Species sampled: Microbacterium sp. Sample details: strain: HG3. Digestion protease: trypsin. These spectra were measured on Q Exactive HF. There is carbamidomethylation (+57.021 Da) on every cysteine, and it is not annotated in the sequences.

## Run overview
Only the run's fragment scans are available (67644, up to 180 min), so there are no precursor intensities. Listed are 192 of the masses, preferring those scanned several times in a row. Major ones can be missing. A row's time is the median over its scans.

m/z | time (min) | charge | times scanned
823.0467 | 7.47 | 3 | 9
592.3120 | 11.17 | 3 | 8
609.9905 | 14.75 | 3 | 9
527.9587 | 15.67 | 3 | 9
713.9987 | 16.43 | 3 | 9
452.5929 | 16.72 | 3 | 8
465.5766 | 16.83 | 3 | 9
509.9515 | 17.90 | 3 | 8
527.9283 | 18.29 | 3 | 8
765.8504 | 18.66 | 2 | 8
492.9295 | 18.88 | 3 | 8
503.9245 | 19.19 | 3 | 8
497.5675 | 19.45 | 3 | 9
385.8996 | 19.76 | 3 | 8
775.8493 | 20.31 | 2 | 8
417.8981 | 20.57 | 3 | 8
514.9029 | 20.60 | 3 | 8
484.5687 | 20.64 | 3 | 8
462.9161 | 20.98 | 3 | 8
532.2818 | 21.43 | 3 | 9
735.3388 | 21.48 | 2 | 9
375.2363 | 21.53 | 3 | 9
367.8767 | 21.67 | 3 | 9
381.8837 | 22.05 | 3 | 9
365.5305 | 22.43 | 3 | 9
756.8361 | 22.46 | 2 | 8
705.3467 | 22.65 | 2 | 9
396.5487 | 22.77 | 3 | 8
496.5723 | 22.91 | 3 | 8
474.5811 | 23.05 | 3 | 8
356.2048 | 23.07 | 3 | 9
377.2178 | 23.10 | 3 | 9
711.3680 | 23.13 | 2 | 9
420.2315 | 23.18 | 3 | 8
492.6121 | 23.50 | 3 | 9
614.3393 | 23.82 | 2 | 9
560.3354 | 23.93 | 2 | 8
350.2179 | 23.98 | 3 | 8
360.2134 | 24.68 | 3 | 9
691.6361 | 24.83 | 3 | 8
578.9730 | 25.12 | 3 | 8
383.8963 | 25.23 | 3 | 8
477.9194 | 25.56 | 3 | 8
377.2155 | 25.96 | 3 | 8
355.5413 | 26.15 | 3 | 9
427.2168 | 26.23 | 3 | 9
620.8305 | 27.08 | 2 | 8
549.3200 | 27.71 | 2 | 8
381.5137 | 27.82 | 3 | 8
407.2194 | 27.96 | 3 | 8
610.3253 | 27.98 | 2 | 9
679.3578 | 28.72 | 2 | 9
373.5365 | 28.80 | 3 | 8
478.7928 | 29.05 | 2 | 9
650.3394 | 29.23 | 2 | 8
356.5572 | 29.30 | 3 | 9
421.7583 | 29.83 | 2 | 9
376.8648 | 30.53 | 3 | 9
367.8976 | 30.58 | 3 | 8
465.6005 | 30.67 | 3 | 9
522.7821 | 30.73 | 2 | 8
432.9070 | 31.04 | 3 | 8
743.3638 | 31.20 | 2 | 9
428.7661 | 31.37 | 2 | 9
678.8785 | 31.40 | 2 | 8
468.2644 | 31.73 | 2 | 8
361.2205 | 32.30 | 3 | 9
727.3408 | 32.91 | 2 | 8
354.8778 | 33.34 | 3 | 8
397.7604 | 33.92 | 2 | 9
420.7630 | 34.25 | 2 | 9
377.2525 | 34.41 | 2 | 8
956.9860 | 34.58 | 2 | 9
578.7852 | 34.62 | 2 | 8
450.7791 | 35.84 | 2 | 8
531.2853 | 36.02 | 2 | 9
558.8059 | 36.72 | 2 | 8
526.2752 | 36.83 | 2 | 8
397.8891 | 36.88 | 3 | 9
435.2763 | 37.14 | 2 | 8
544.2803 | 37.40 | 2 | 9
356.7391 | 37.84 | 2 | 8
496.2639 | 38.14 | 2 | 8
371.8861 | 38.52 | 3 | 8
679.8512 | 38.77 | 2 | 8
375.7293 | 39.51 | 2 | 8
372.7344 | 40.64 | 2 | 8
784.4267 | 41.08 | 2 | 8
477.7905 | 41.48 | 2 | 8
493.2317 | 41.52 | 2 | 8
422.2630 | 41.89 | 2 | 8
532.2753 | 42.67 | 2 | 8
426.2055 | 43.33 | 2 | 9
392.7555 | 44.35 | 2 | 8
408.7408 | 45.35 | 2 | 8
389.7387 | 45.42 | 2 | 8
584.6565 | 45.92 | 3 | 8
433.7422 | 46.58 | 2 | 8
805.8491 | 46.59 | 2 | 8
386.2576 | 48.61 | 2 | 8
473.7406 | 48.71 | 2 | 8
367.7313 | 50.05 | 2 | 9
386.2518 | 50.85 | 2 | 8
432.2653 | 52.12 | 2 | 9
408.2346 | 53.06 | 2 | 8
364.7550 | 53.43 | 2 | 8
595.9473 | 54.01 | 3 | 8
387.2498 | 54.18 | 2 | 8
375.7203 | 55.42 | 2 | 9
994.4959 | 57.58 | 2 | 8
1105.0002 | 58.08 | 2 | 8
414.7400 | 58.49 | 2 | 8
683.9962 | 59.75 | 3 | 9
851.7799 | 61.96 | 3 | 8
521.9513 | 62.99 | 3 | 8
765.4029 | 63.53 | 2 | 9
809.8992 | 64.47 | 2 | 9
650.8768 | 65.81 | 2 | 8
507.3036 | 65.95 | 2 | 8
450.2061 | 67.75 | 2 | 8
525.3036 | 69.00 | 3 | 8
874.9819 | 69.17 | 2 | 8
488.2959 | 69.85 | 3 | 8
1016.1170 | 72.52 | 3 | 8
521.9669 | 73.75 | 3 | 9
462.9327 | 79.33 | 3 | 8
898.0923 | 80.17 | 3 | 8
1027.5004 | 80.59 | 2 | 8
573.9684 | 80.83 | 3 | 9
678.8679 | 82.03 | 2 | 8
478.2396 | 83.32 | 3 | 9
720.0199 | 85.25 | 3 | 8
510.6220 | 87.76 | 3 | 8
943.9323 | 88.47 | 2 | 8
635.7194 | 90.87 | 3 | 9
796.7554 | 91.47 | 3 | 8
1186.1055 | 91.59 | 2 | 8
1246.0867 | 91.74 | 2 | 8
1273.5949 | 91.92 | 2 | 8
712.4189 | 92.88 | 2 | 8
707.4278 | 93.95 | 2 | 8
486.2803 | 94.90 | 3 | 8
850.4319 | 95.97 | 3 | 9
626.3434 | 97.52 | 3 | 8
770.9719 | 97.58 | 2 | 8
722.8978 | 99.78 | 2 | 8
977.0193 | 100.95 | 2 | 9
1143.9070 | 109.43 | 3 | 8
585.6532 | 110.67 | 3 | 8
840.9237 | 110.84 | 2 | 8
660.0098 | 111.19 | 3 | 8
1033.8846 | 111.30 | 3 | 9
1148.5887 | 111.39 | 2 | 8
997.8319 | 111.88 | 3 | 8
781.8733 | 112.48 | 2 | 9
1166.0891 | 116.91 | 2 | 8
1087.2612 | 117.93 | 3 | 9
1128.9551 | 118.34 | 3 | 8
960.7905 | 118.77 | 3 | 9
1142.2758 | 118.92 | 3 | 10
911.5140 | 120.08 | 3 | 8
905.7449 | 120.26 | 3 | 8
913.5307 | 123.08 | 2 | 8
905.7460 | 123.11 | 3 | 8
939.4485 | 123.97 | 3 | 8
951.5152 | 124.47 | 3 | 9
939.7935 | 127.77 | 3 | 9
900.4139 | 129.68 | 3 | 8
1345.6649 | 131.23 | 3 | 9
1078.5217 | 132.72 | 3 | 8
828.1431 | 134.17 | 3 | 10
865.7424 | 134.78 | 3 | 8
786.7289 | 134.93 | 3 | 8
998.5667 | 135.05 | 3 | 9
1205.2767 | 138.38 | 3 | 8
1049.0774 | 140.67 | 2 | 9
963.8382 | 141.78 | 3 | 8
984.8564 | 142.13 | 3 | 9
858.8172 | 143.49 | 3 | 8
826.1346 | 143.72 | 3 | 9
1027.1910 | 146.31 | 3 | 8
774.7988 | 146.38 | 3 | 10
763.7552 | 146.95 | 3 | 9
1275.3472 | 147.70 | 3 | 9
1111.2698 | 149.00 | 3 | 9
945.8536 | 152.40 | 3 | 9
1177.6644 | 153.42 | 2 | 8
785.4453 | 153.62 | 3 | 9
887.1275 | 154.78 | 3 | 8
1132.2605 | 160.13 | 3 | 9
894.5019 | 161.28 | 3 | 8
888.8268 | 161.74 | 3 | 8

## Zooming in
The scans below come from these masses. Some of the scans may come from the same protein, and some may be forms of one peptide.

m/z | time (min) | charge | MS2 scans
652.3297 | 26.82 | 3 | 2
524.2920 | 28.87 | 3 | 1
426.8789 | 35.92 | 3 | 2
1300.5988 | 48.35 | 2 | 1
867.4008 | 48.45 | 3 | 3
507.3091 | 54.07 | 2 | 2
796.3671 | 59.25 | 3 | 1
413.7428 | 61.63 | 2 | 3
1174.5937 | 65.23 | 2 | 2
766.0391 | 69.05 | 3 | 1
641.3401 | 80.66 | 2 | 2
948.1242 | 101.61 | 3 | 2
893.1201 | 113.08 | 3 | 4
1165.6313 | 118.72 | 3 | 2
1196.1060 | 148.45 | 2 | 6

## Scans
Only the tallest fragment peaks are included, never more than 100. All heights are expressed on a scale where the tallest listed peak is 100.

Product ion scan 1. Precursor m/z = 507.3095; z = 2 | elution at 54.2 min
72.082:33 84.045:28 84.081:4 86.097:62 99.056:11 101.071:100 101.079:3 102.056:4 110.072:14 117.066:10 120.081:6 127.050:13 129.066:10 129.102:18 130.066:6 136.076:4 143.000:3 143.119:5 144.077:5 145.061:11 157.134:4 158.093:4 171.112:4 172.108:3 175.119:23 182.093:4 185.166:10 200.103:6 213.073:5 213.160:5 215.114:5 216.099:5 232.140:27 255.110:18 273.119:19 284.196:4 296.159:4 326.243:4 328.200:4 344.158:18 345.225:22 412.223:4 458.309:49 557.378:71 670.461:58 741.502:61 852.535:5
Leading candidate: GSQALVLLGR
Assignment confidence: near certain
Fragment assignments: {"imm Q": 101.071, "y5+": 557.378, "imm L/I": 86.097, "y7+": 741.502, "y6+": 670.461, "y4+": 458.309, "imm V": 72.082, "imm Q-NH3": 84.045, "y2+": 232.140, "y1+": 175.119, "y3+": 345.225, "b3+": 273.119, "b3-H2O+": 255.110, "b4+": 344.158, "b2-H2O+": 127.050, "b2+": 145.061, "a2+": 117.066, "internal LV-CO": 185.166, "internal QA": 200.103, "internal SQ": 216.099, "internal LV": 213.160, "y8-NH3+": 852.535, "y2-NH3+": 215.114, "internal LG-CO": 143.119, "internal LVL": 326.243, "internal LG": 171.112, "internal ALV": 284.196, "y1-NH3+": 158.093, "y3-NH3+": 328.200, "internal QA-CO": 172.108}

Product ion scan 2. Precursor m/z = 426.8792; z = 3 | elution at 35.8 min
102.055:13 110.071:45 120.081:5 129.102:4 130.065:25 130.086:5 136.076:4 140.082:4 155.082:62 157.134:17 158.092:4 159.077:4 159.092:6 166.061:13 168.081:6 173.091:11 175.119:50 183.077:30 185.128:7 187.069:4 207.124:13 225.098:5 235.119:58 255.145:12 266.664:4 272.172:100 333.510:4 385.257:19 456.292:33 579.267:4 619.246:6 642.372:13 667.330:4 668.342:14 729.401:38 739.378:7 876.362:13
Leading candidate: EADPHSWAIPR
Assignment confidence: near certain
Source protein: Iron-containing redox enzyme family protein (PWF71_14400, A0AAJ5VA46, Microbacterium maritypicum)
Fragment assignments: {"y2+": 272.172, "internal PH": 235.119, "y1+": 175.119, "imm H": 110.071, "y6+": 729.401, "y4+": 456.292, "b2-H2O+": 183.077, "y3+": 385.257, "internal AI-CO": 157.134, "y5+": 642.372, "b8-H2O+": 876.362, "a1+": 102.055, "internal PH-CO": 207.124, "y2-NH3+": 255.145, "a2+": 173.091, "internal AI": 185.128, "b6-H2O+": 619.246, "imm W": 159.092, "internal HS": 225.098, "internal AD-CO": 159.077, "y1-NH3+": 158.092, "internal PHSWA": 579.267, "internal AD": 187.069}

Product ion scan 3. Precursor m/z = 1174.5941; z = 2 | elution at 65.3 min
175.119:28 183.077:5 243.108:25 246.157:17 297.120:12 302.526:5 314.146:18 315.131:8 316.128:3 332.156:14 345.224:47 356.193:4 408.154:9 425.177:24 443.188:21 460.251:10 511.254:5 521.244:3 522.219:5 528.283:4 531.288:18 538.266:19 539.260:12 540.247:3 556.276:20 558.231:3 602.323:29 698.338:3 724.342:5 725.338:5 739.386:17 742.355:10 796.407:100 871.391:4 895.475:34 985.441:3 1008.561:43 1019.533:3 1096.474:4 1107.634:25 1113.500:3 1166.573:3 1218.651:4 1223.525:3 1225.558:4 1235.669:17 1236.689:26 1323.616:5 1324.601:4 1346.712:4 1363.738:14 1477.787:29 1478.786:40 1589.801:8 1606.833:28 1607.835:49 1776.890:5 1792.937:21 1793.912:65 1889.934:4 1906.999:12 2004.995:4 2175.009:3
Leading candidate: EANQLWENQQVLVGHAADVAR
Assignment confidence: near certain
Fragment assignments: {"y8+": 796.407, "y15+ isotope": 1607.835, "y3+": 345.224, "y10+": 1008.561, "y14+ isotope": 1478.786, "y9+": 895.475, "y6+": 602.323, "y14+": 1477.787, "y15+": 1606.833, "y1+": 175.119, "internal NQ": 243.108, "y11+": 1107.634, "b4-H2O+": 425.177, "b4+": 443.188, "b5+": 556.276, "b5-H2O+": 538.266, "y5+": 531.288, "internal ANQ": 314.146, "y2+": 246.157, "y7+": 739.386, "y12+": 1235.669, "y13+": 1363.738, "b3-H2O+": 297.120, "b6+": 742.355, "y4+": 460.251, "b3+": 315.131, "y15-NH3+": 1589.801, "b2-H2O+": 183.077, "b6-H2O+": 724.342, "b11-NH3+": 1323.616, "y13-NH3+": 1346.712, "internal NQL": 356.193, "b9-NH3+": 1096.474, "y12-NH3+": 1218.651, "b7+": 871.391, "b9+": 1113.500, "internal WENQ": 558.231, "b8+": 985.441, "internal WE": 316.128}

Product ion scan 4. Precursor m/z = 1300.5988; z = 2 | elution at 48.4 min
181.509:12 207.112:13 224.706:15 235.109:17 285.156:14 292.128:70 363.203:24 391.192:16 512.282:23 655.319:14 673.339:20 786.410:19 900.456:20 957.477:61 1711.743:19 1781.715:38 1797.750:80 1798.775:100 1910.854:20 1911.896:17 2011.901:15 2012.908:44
Leading candidate: SFGVQATISNCSNNYGPYQHVEK
Assignment confidence: very likely
Source protein: a variant or close relative of dTDP-glucose 4,6-dehydratase (MLI01_17050, A0A4Y4B8R4, Microbacterium maritypicum)
Fragment assignments: {"b3+": 292.128, "y8+": 957.477, "a4+": 363.203, "y4+": 512.282, "y7+": 900.456, "b8-H2O+": 786.410, "b2+": 235.109, "b4+": 391.192, "internal GVQ": 285.156, "a2+": 207.112}

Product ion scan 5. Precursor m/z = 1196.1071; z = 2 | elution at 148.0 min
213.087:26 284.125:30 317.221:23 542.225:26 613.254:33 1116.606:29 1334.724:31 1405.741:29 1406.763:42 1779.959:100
Leading candidate: APDASGNPYLAFAAQLMAGLDGIK
Assignment confidence: toss-up
Competing matches: APDASGNPYLAFAAQLMAGIDGIK (toss-up)
These differ only by I and L, which have the same mass.
Source protein: Type I glutamate--ammonia ligase (glnA, A0ACD4BAB0, Microbacterium maritypicum)
Fragment assignments for the leading candidate: {"b7+": 613.254, "y13+": 1334.724, "b3+": 284.125, "y11+": 1116.606, "y14+": 1405.741, "internal PD": 213.087, "y3+": 317.221}

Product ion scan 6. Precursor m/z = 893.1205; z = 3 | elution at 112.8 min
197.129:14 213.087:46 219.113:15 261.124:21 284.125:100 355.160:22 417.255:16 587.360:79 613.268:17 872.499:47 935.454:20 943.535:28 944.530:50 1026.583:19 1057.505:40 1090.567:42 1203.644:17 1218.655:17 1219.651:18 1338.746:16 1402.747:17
Leading candidate: APDASGNPYLAFAAQLM[Oxidation]AGLDGIKNR
Assignment confidence: toss-up
Competing matches: APDASGNPYLAFAAQLM[Oxidation]AGIDGIKNR (toss-up)
These differ only by I and L, which have the same mass.
Source protein: Type I glutamate--ammonia ligase (glnA, A0ACD4BAB0, Microbacterium maritypicum)
Fragment assignments for the leading candidate: {"b3+": 284.125, "y5+": 587.360, "y8+": 872.499, "internal PD": 213.087, "y10+": 1090.567, "b11+": 1057.505, "y9+": 943.535, "b4+": 355.160, "internal PY": 261.124, "y13+": 1402.747, "b7+": 613.268, "y11+": 1203.644, "y3+": 417.255, "y13-CH4SO+": 1338.746, "internal AF": 219.113}

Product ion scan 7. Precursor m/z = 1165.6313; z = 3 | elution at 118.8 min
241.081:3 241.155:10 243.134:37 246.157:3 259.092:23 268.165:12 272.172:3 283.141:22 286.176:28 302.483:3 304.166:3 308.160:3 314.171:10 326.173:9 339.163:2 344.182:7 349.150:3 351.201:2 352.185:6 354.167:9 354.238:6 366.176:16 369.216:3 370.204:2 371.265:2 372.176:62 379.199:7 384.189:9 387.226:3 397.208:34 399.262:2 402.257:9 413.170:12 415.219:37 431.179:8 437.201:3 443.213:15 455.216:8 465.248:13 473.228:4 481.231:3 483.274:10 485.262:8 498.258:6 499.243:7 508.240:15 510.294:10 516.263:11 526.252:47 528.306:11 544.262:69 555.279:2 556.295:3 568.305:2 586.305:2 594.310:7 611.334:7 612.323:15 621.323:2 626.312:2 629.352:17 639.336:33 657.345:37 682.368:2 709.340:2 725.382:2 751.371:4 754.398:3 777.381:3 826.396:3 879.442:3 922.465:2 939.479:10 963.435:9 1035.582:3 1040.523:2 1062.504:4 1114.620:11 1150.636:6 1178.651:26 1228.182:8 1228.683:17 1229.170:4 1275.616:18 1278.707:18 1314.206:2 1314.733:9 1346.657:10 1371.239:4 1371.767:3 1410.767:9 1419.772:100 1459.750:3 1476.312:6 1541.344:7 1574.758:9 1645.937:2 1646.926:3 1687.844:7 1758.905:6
Leading candidate: TALEELPNATVGAGTPVVEALVSTGLVSSLSEARR
Assignment confidence: very likely
Fragment assignments: {"y29++": 1419.772, "b5+": 544.262, "internal LEE": 372.176, "b5-H2O+": 526.252, "b6+": 657.345, "internal LE": 243.134, "b4+": 415.219, "b4-H2O+": 397.208, "b6-H2O+": 639.336, "b3+": 286.176, "y24++": 1178.651, "internal EE": 259.092, "internal PNA": 283.141, "y26++": 1278.707, "y12-H2O++": 629.352, "y25++ isotope": 1228.683, "internal ALEE": 443.213, "b3-H2O+": 268.165, "y22++": 1114.620, "a5+": 516.263, "b9+": 939.479, "internal ALE": 314.171, "internal PNAT": 384.189, "y29-H2O++": 1410.767, "internal LEE-H2O": 354.167, "y3+": 402.257, "internal LEEL": 485.262, "y25++": 1228.182, "y30++": 1476.312, "y28++": 1371.239, "b7+": 754.398, "internal EE-H2O": 241.081, "a4+": 387.226, "y20++": 1035.582, "y16+": 1645.937, "b10+": 1040.523}
Looks chimeric with: SEVGSLALDLAGGVVGETLSDDAR (2+), giving y2+ 246.157, y9+ 963.435, y10+ 1062.504, y13+ 1275.616, y14+ 1346.657, y16+ 1574.758, y17+ 1687.844

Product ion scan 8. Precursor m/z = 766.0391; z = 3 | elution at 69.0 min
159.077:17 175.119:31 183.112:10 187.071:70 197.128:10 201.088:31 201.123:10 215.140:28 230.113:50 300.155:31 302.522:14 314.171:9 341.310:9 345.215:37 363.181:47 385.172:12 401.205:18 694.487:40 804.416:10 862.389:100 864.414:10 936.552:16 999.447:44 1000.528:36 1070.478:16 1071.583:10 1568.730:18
Leading candidate: GELTQVTPSEALAHPTWDMGR
Assignment confidence: very likely
Fragment assignments: {"y7+": 862.389, "b2+": 187.071, "internal TQ": 230.113, "y3+": 363.181, "y8+": 999.447, "b3+": 300.155, "y1+": 175.119, "internal EA": 201.088, "internal LT": 215.140, "b4+": 401.205, "a2+": 159.077, "y9+": 1070.478, "internal PSEA": 385.172, "internal VT-H2O": 183.112, "internal VT": 201.123, "internal LT-H2O": 197.128, "internal EAL": 314.171}

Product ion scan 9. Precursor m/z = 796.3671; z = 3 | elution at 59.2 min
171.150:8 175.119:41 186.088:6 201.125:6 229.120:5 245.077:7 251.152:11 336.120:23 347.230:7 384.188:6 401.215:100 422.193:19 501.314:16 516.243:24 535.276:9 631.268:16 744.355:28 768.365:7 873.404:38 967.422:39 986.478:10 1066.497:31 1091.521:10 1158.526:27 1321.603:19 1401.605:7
Leading candidate: FHHISTDEVYGDLELDDPER
Assignment confidence: near certain
Source protein: dTDP-glucose 4,6-dehydratase (MLI01_17050, A0A4Y4B8R4, Microbacterium maritypicum)
Fragment assignments: {"y3+": 401.215, "y1+": 175.119, "b8+": 967.422, "y7+": 873.404, "b9+": 1066.497, "y6+": 744.355, "y10+": 1158.526, "y4+": 516.243, "internal YGD": 336.120, "y11+": 1321.603, "b3+": 422.193, "y5+": 631.268, "internal HI": 251.152, "y8+": 986.478, "b4+": 535.276, "internal DE": 245.077, "b12+": 1401.605, "internal IS": 201.125, "y3-NH3+": 384.188, "internal EV": 229.120}

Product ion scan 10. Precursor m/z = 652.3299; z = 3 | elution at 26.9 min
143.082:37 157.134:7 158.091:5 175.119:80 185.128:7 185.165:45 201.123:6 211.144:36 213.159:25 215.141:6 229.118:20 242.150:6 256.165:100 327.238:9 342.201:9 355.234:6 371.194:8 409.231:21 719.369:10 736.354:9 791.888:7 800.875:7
Leading candidate: AALVEIQSDEYGGGRPHR
Assignment confidence: very likely
Source protein: Iron-containing redox enzyme family protein (PWF71_14400, A0AAJ5VA46, Microbacterium maritypicum)
Fragment assignments: {"b3+": 256.165, "y1+": 175.119, "internal LV-CO": 185.165, "b2+": 143.082, "internal LV": 213.159, "y3+": 409.231, "internal VE": 229.118, "y7-NH3+": 719.369, "y13++": 736.354, "a4+": 327.238, "internal LVE": 342.201, "internal EIQ": 371.194, "internal AL": 185.128, "y14++": 800.875, "internal AL-CO": 157.134, "internal IQ": 242.150, "internal VE-CO": 201.123, "b4+": 355.234, "y1-NH3+": 158.091}

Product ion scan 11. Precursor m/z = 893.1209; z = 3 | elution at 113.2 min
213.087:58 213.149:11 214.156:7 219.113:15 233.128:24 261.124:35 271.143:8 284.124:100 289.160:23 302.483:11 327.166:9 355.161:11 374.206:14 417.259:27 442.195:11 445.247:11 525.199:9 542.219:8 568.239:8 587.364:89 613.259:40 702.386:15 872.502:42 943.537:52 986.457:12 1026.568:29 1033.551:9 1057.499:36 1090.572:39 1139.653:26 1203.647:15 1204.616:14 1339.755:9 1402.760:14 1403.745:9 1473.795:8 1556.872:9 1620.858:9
Leading candidate: APDASGNPYLAFAAQLM[Oxidation]AGLDGIKNR
Assignment confidence: toss-up
Competing matches: APDASGNPYLAFAAQLM[Oxidation]AGIDGIKNR (toss-up)
These differ only by I and L, which have the same mass.
Source protein: Type I glutamate--ammonia ligase (glnA, A0ACD4BAB0, Microbacterium maritypicum)
Fragment assignments for the leading candidate: {"b3+": 284.124, "y5+": 587.364, "internal PD": 213.087, "y9+": 943.537, "y8+": 872.502, "b7+": 613.259, "y10+": 1090.572, "b11+": 1057.499, "internal PY": 261.124, "y10-CH4SO+": 1026.568, "y3+": 417.259, "y11-CH4SO+": 1139.653, "internal PY-CO": 233.128, "y2+": 289.160, "internal AF": 219.113, "y11+": 1203.647, "y6+": 702.386, "y13+": 1402.760, "internal PYL": 374.206, "b10+": 986.457, "internal PYLA": 445.247, "b5+": 442.195, "b4+": 355.161, "y15+": 1620.858, "a4+": 327.166, "y14+": 1473.795, "internal AAQ": 271.143, "internal PDASGN": 542.219}

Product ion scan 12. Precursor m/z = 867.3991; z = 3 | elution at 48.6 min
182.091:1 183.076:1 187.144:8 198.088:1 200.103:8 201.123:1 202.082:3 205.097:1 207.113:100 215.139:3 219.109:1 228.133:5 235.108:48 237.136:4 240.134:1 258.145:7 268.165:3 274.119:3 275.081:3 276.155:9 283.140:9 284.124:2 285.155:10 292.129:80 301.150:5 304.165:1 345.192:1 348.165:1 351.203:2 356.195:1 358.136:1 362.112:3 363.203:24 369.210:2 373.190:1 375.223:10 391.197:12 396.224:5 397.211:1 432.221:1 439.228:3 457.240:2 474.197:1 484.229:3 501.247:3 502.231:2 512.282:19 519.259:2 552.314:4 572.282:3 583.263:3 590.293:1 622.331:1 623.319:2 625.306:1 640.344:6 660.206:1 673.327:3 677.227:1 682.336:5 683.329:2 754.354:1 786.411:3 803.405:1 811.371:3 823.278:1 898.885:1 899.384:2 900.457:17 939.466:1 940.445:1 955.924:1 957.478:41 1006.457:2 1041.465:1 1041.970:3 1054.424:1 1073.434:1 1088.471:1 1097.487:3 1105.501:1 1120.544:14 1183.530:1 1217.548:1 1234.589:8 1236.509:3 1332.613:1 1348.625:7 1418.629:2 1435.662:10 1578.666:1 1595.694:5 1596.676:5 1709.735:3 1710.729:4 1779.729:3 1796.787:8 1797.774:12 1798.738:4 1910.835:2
The same neutral mass as scan 4, at another charge and at about the same time. The peaks in common include that scan's b2+, b3+, b4+, y4+, y7+ and y8+.
Leading candidate: SFGVQATISNCSNNYGPYQHVEK
Assignment confidence: near certain
Source protein: a variant or close relative of dTDP-glucose 4,6-dehydratase (MLI01_17050, A0A4Y4B8R4, Microbacterium maritypicum)
Fragment assignments: {"a2+": 207.113, "b3+": 292.129, "b2+": 235.108, "y8+": 957.478, "a4+": 363.203, "y4+": 512.282, "y7+": 900.457, "y9+": 1120.544, "b4+": 391.197, "b17+": 1797.774, "y3+": 375.223, "internal GVQ": 285.155, "y12+": 1435.662, "internal QAT-H2O": 283.140, "y2+": 276.155, "y10+": 1234.589, "internal QA": 200.103, "internal TI-CO": 187.144, "y2-H2O+": 258.145, "y11+": 1348.625, "y5+": 640.344, "y13+": 1595.694, "internal VQ": 228.133, "internal QAT": 301.150, "internal HV": 237.136, "y14+ isotope": 1710.729, "b6-H2O+": 572.282, "internal SNC": 362.112, "y14+": 1709.735, "y15-NH3+": 1779.729, "b7-H2O+": 673.327, "b5-H2O+": 501.247, "internal SN": 202.082, "b3-H2O+": 274.119, "internal NC": 275.081, "internal TI": 215.139, "b8-H2O+": 786.411, "y12-NH3+": 1418.629, "b5+": 519.259, "y5-NH3+": 623.319, "y15++ isotope": 899.384, "b5-NH3+": 502.231, "y13-NH3+": 1578.666, "y8-H2O+": 939.466, "internal FG": 205.097, "y8-NH3+": 940.445, "y15++": 898.885, "y6+": 803.405, "internal FGV": 304.165, "y10-NH3+": 1217.548, "internal GVQA": 356.195, "b6+": 590.293, "b4-H2O+": 373.190, "y5-H2O+": 622.331, "internal PYQHVE": 754.354, "internal IS": 201.123, "internal PYQHV": 625.306, "internal FGVQ": 432.221, "y18++": 1041.465, "y19++": 1105.501}

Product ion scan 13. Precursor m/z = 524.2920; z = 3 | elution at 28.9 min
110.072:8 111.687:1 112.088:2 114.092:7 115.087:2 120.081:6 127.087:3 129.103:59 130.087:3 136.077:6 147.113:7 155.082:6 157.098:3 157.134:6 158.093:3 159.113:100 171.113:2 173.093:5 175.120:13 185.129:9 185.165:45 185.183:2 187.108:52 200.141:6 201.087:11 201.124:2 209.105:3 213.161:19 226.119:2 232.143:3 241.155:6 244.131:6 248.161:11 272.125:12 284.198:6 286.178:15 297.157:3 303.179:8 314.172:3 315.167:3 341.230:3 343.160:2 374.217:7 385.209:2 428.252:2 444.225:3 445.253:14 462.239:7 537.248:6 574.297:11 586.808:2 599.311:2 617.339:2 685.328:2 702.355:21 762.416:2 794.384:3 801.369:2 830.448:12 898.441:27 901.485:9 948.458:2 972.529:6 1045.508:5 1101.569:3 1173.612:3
Leading candidate: SVVLAEAAKQEAAAGR
Assignment confidence: near certain
Fragment assignments: {"a2+": 159.113, "b2+": 187.108, "internal VL-CO": 185.165, "y7+": 702.355, "internal VL": 213.161, "b3+": 286.178, "y5+": 445.253, "y1+": 175.120, "y8+": 830.448, "internal AEA": 272.125, "internal AE": 201.087, "y6+": 574.297, "y9+": 901.485, "internal LA": 185.129, "y3+": 303.179, "y4+": 374.217, "y10+": 972.529, "internal LA-CO": 157.134, "internal AK": 200.141, "internal VLA": 284.198, "internal AE-CO": 173.093, "y2+": 232.143, "y11+": 1101.569, "internal LAE": 314.172, "y1-NH3+": 158.093, "y12++": 586.808, "y7-NH3+": 685.328, "internal AEAA": 343.160, "internal LAEA": 385.209, "imm R-NH3": 112.088}

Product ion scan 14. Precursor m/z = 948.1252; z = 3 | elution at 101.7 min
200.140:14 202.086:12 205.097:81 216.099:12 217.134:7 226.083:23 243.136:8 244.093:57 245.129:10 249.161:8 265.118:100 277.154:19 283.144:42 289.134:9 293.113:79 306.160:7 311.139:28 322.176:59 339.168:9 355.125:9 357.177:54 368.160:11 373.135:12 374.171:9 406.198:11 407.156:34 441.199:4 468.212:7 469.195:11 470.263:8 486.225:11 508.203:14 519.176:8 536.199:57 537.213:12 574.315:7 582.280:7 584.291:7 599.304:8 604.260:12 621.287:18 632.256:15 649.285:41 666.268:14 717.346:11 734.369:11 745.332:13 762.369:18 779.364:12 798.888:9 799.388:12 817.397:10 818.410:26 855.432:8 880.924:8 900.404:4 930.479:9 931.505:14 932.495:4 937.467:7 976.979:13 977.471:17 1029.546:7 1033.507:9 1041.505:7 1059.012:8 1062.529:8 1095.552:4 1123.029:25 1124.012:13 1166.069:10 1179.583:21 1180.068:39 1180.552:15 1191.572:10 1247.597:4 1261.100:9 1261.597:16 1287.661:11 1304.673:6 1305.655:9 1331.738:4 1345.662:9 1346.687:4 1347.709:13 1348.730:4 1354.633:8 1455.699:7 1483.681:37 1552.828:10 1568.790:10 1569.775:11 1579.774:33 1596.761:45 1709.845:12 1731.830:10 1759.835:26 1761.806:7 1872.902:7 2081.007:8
Leading candidate: YENEILPMAQRPHPFEYELYFGV
Assignment confidence: near certain
Source protein: Type I glutamate--ammonia ligase (glnA, A0ACD4BAB0, Microbacterium maritypicum)
Fragment assignments: {"a2+": 265.118, "b2+": 293.113, "y3+": 322.176, "b4+": 536.199, "internal NEI": 357.177, "b5+": 649.285, "b3+": 407.156, "b13+": 1579.774, "y13-H2O++": 818.410, "b18++": 1123.029, "b19++": 1179.583, "b6+": 762.369, "a5+": 621.287, "b20++ isotope": 1261.597, "b5-NH3+": 632.256, "a4+": 508.203, "b16++": 976.979, "internal ENE": 373.135, "internal PFEYEL": 779.364, "internal ENEI": 486.225, "internal YEL": 406.198, "internal YFG": 368.160, "b20++": 1261.100, "internal PFE": 374.171, "internal NEI-H2O": 339.168, "internal ENE-H2O": 355.125, "b11+": 1345.662, "internal NEIL": 470.263, "y17+": 2081.007, "b22-NH3++": 1354.633, "b4-NH3+": 519.176}

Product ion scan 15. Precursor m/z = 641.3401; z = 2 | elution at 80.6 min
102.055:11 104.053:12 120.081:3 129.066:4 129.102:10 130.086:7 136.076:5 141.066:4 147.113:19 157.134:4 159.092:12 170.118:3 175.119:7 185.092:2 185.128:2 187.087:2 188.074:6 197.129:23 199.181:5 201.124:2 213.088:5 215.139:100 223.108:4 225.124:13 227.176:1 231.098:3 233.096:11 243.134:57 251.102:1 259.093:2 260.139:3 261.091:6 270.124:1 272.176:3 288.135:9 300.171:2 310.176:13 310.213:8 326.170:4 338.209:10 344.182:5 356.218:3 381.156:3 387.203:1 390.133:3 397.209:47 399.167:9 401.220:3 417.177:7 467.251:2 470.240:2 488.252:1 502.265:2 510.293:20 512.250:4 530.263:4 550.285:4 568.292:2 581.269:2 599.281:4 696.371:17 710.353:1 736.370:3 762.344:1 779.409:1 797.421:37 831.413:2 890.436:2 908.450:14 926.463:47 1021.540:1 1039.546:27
Leading candidate: ELIETWISYK
Assignment confidence: near certain
Source protein: Type I glutamate--ammonia ligase (glnA, A0ACD4BAB0, Microbacterium maritypicum)
Fragment assignments: {"a2+": 215.139, "b2+": 243.134, "y3+": 397.209, "y7+": 926.463, "y6+": 797.421, "y8+": 1039.546, "y4+": 510.293, "y1+": 147.113, "y5+": 696.371, "y7-H2O+": 908.450, "b2-H2O+": 225.124, "y2+": 310.176, "imm W": 159.092, "a1+": 102.055, "y1-H2O+": 129.102, "b3-H2O+": 338.209, "internal TW": 288.135, "internal ETW-H2O": 399.167, "y1-NH3+": 130.086, "internal ETW": 417.177, "internal LI-CO": 199.181, "internal ET-H2O": 213.088, "internal IET": 344.182, "imm Y": 136.076, "internal IET-H2O": 326.170, "internal IETW": 530.263, "internal SY-CO": 223.108, "b3+": 356.218, "internal ET": 231.098, "internal TW-CO": 260.139, "internal TWI": 401.220, "internal WI-CO": 272.176, "b4-H2O+": 467.251, "internal WI": 300.171, "b5-H2O+": 568.292, "internal IS": 201.124, "y8-H2O+": 1021.540, "internal SY": 251.102, "internal WIS": 387.203, "internal TWIS": 488.252, "internal LI": 227.176, "y6-H2O+": 779.409, "internal TW-H2O": 270.124}

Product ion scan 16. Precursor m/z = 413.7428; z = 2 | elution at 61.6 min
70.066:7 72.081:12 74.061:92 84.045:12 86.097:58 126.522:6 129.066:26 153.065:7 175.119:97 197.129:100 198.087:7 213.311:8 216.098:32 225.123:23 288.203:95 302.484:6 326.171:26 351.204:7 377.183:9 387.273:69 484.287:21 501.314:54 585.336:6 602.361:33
Leading candidate: [Gln->pyro-Glu]-QITNVIR
Assignment confidence: very likely
Competing matches: [Gln->pyro-Glu]-QITNVLR (long shot)
These differ only by I and L, which have the same mass.
Source protein: dTDP-glucose 4,6-dehydratase (MLI01_17050, A0A4Y4B8R4, Microbacterium maritypicum)
Fragment assignments for the leading candidate: {"a2+": 197.129, "y1+": 175.119, "y2+": 288.203, "imm T": 74.061, "y3+": 387.273, "imm L/I": 86.097, "y4+": 501.314, "y5+": 602.361, "internal TN": 216.098, "b3+": 326.171, "b2+": 225.123, "y4-NH3+": 484.287, "a1+": 84.045, "imm V": 72.081, "internal TN-H2O": 198.087, "y5-NH3+": 585.336}

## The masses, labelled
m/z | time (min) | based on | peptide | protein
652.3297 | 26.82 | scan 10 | AALVEIQSDEYGGGRPHR | Iron-containing redox enzyme family protein (A0AAJ5VA46)
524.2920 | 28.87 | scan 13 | SVVLAEAAKQEAAAGR | -
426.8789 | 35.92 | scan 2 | EADPHSWAIPR | Iron-containing redox enzyme family protein (A0AAJ5VA46)
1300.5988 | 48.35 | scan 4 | SFGVQATISNCSNNYGPYQHVEK | a variant or close relative of dTDP-glucose 4,6-dehydratase (A0A4Y4B8R4)
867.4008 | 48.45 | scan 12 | SFGVQATISNCSNNYGPYQHVEK | a variant or close relative of dTDP-glucose 4,6-dehydratase (A0A4Y4B8R4)
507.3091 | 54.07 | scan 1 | GSQALVLLGR | -
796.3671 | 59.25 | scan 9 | FHHISTDEVYGDLELDDPER | dTDP-glucose 4,6-dehydratase (A0A4Y4B8R4)
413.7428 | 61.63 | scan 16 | [Gln->pyro-Glu]-QITNVIR | dTDP-glucose 4,6-dehydratase (A0A4Y4B8R4)
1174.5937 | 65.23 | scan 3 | EANQLWENQQVLVGHAADVAR | -
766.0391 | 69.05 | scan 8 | GELTQVTPSEALAHPTWDMGR | -
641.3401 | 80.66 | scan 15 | ELIETWISYK | glnA
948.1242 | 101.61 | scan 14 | YENEILPMAQRPHPFEYELYFGV | glnA
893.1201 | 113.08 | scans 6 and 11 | APDASGNPYLAFAAQLM[Oxidation]AGLDGIKNR (I or L uncertain) | glnA
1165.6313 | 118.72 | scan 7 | TALEELPNATVGAGTPVVEALVSTGLVSSLSEARR | -
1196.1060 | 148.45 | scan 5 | APDASGNPYLAFAAQLMAGLDGIK (I or L uncertain) | glnA

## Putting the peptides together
- Scans 2 and 10: 2 peptides of Iron-containing redox enzyme family protein (PWF71_14400, A0AAJ5VA46, Microbacterium maritypicum). These scans cover residues 160-170 and 177-194 of its 347 residues.
- Scans 4, 9, 12 and 16: 3 peptides of dTDP-glucose 4,6-dehydratase (MLI01_17050, A0A4Y4B8R4, Microbacterium maritypicum) or of its close relatives.
- Scans 5, 6, 11, 14 and 15: 4 peptides of Type I glutamate--ammonia ligase (glnA, A0ACD4BAB0, Microbacterium maritypicum). These scans cover residues 365-390 and 442-474 of its 474 residues.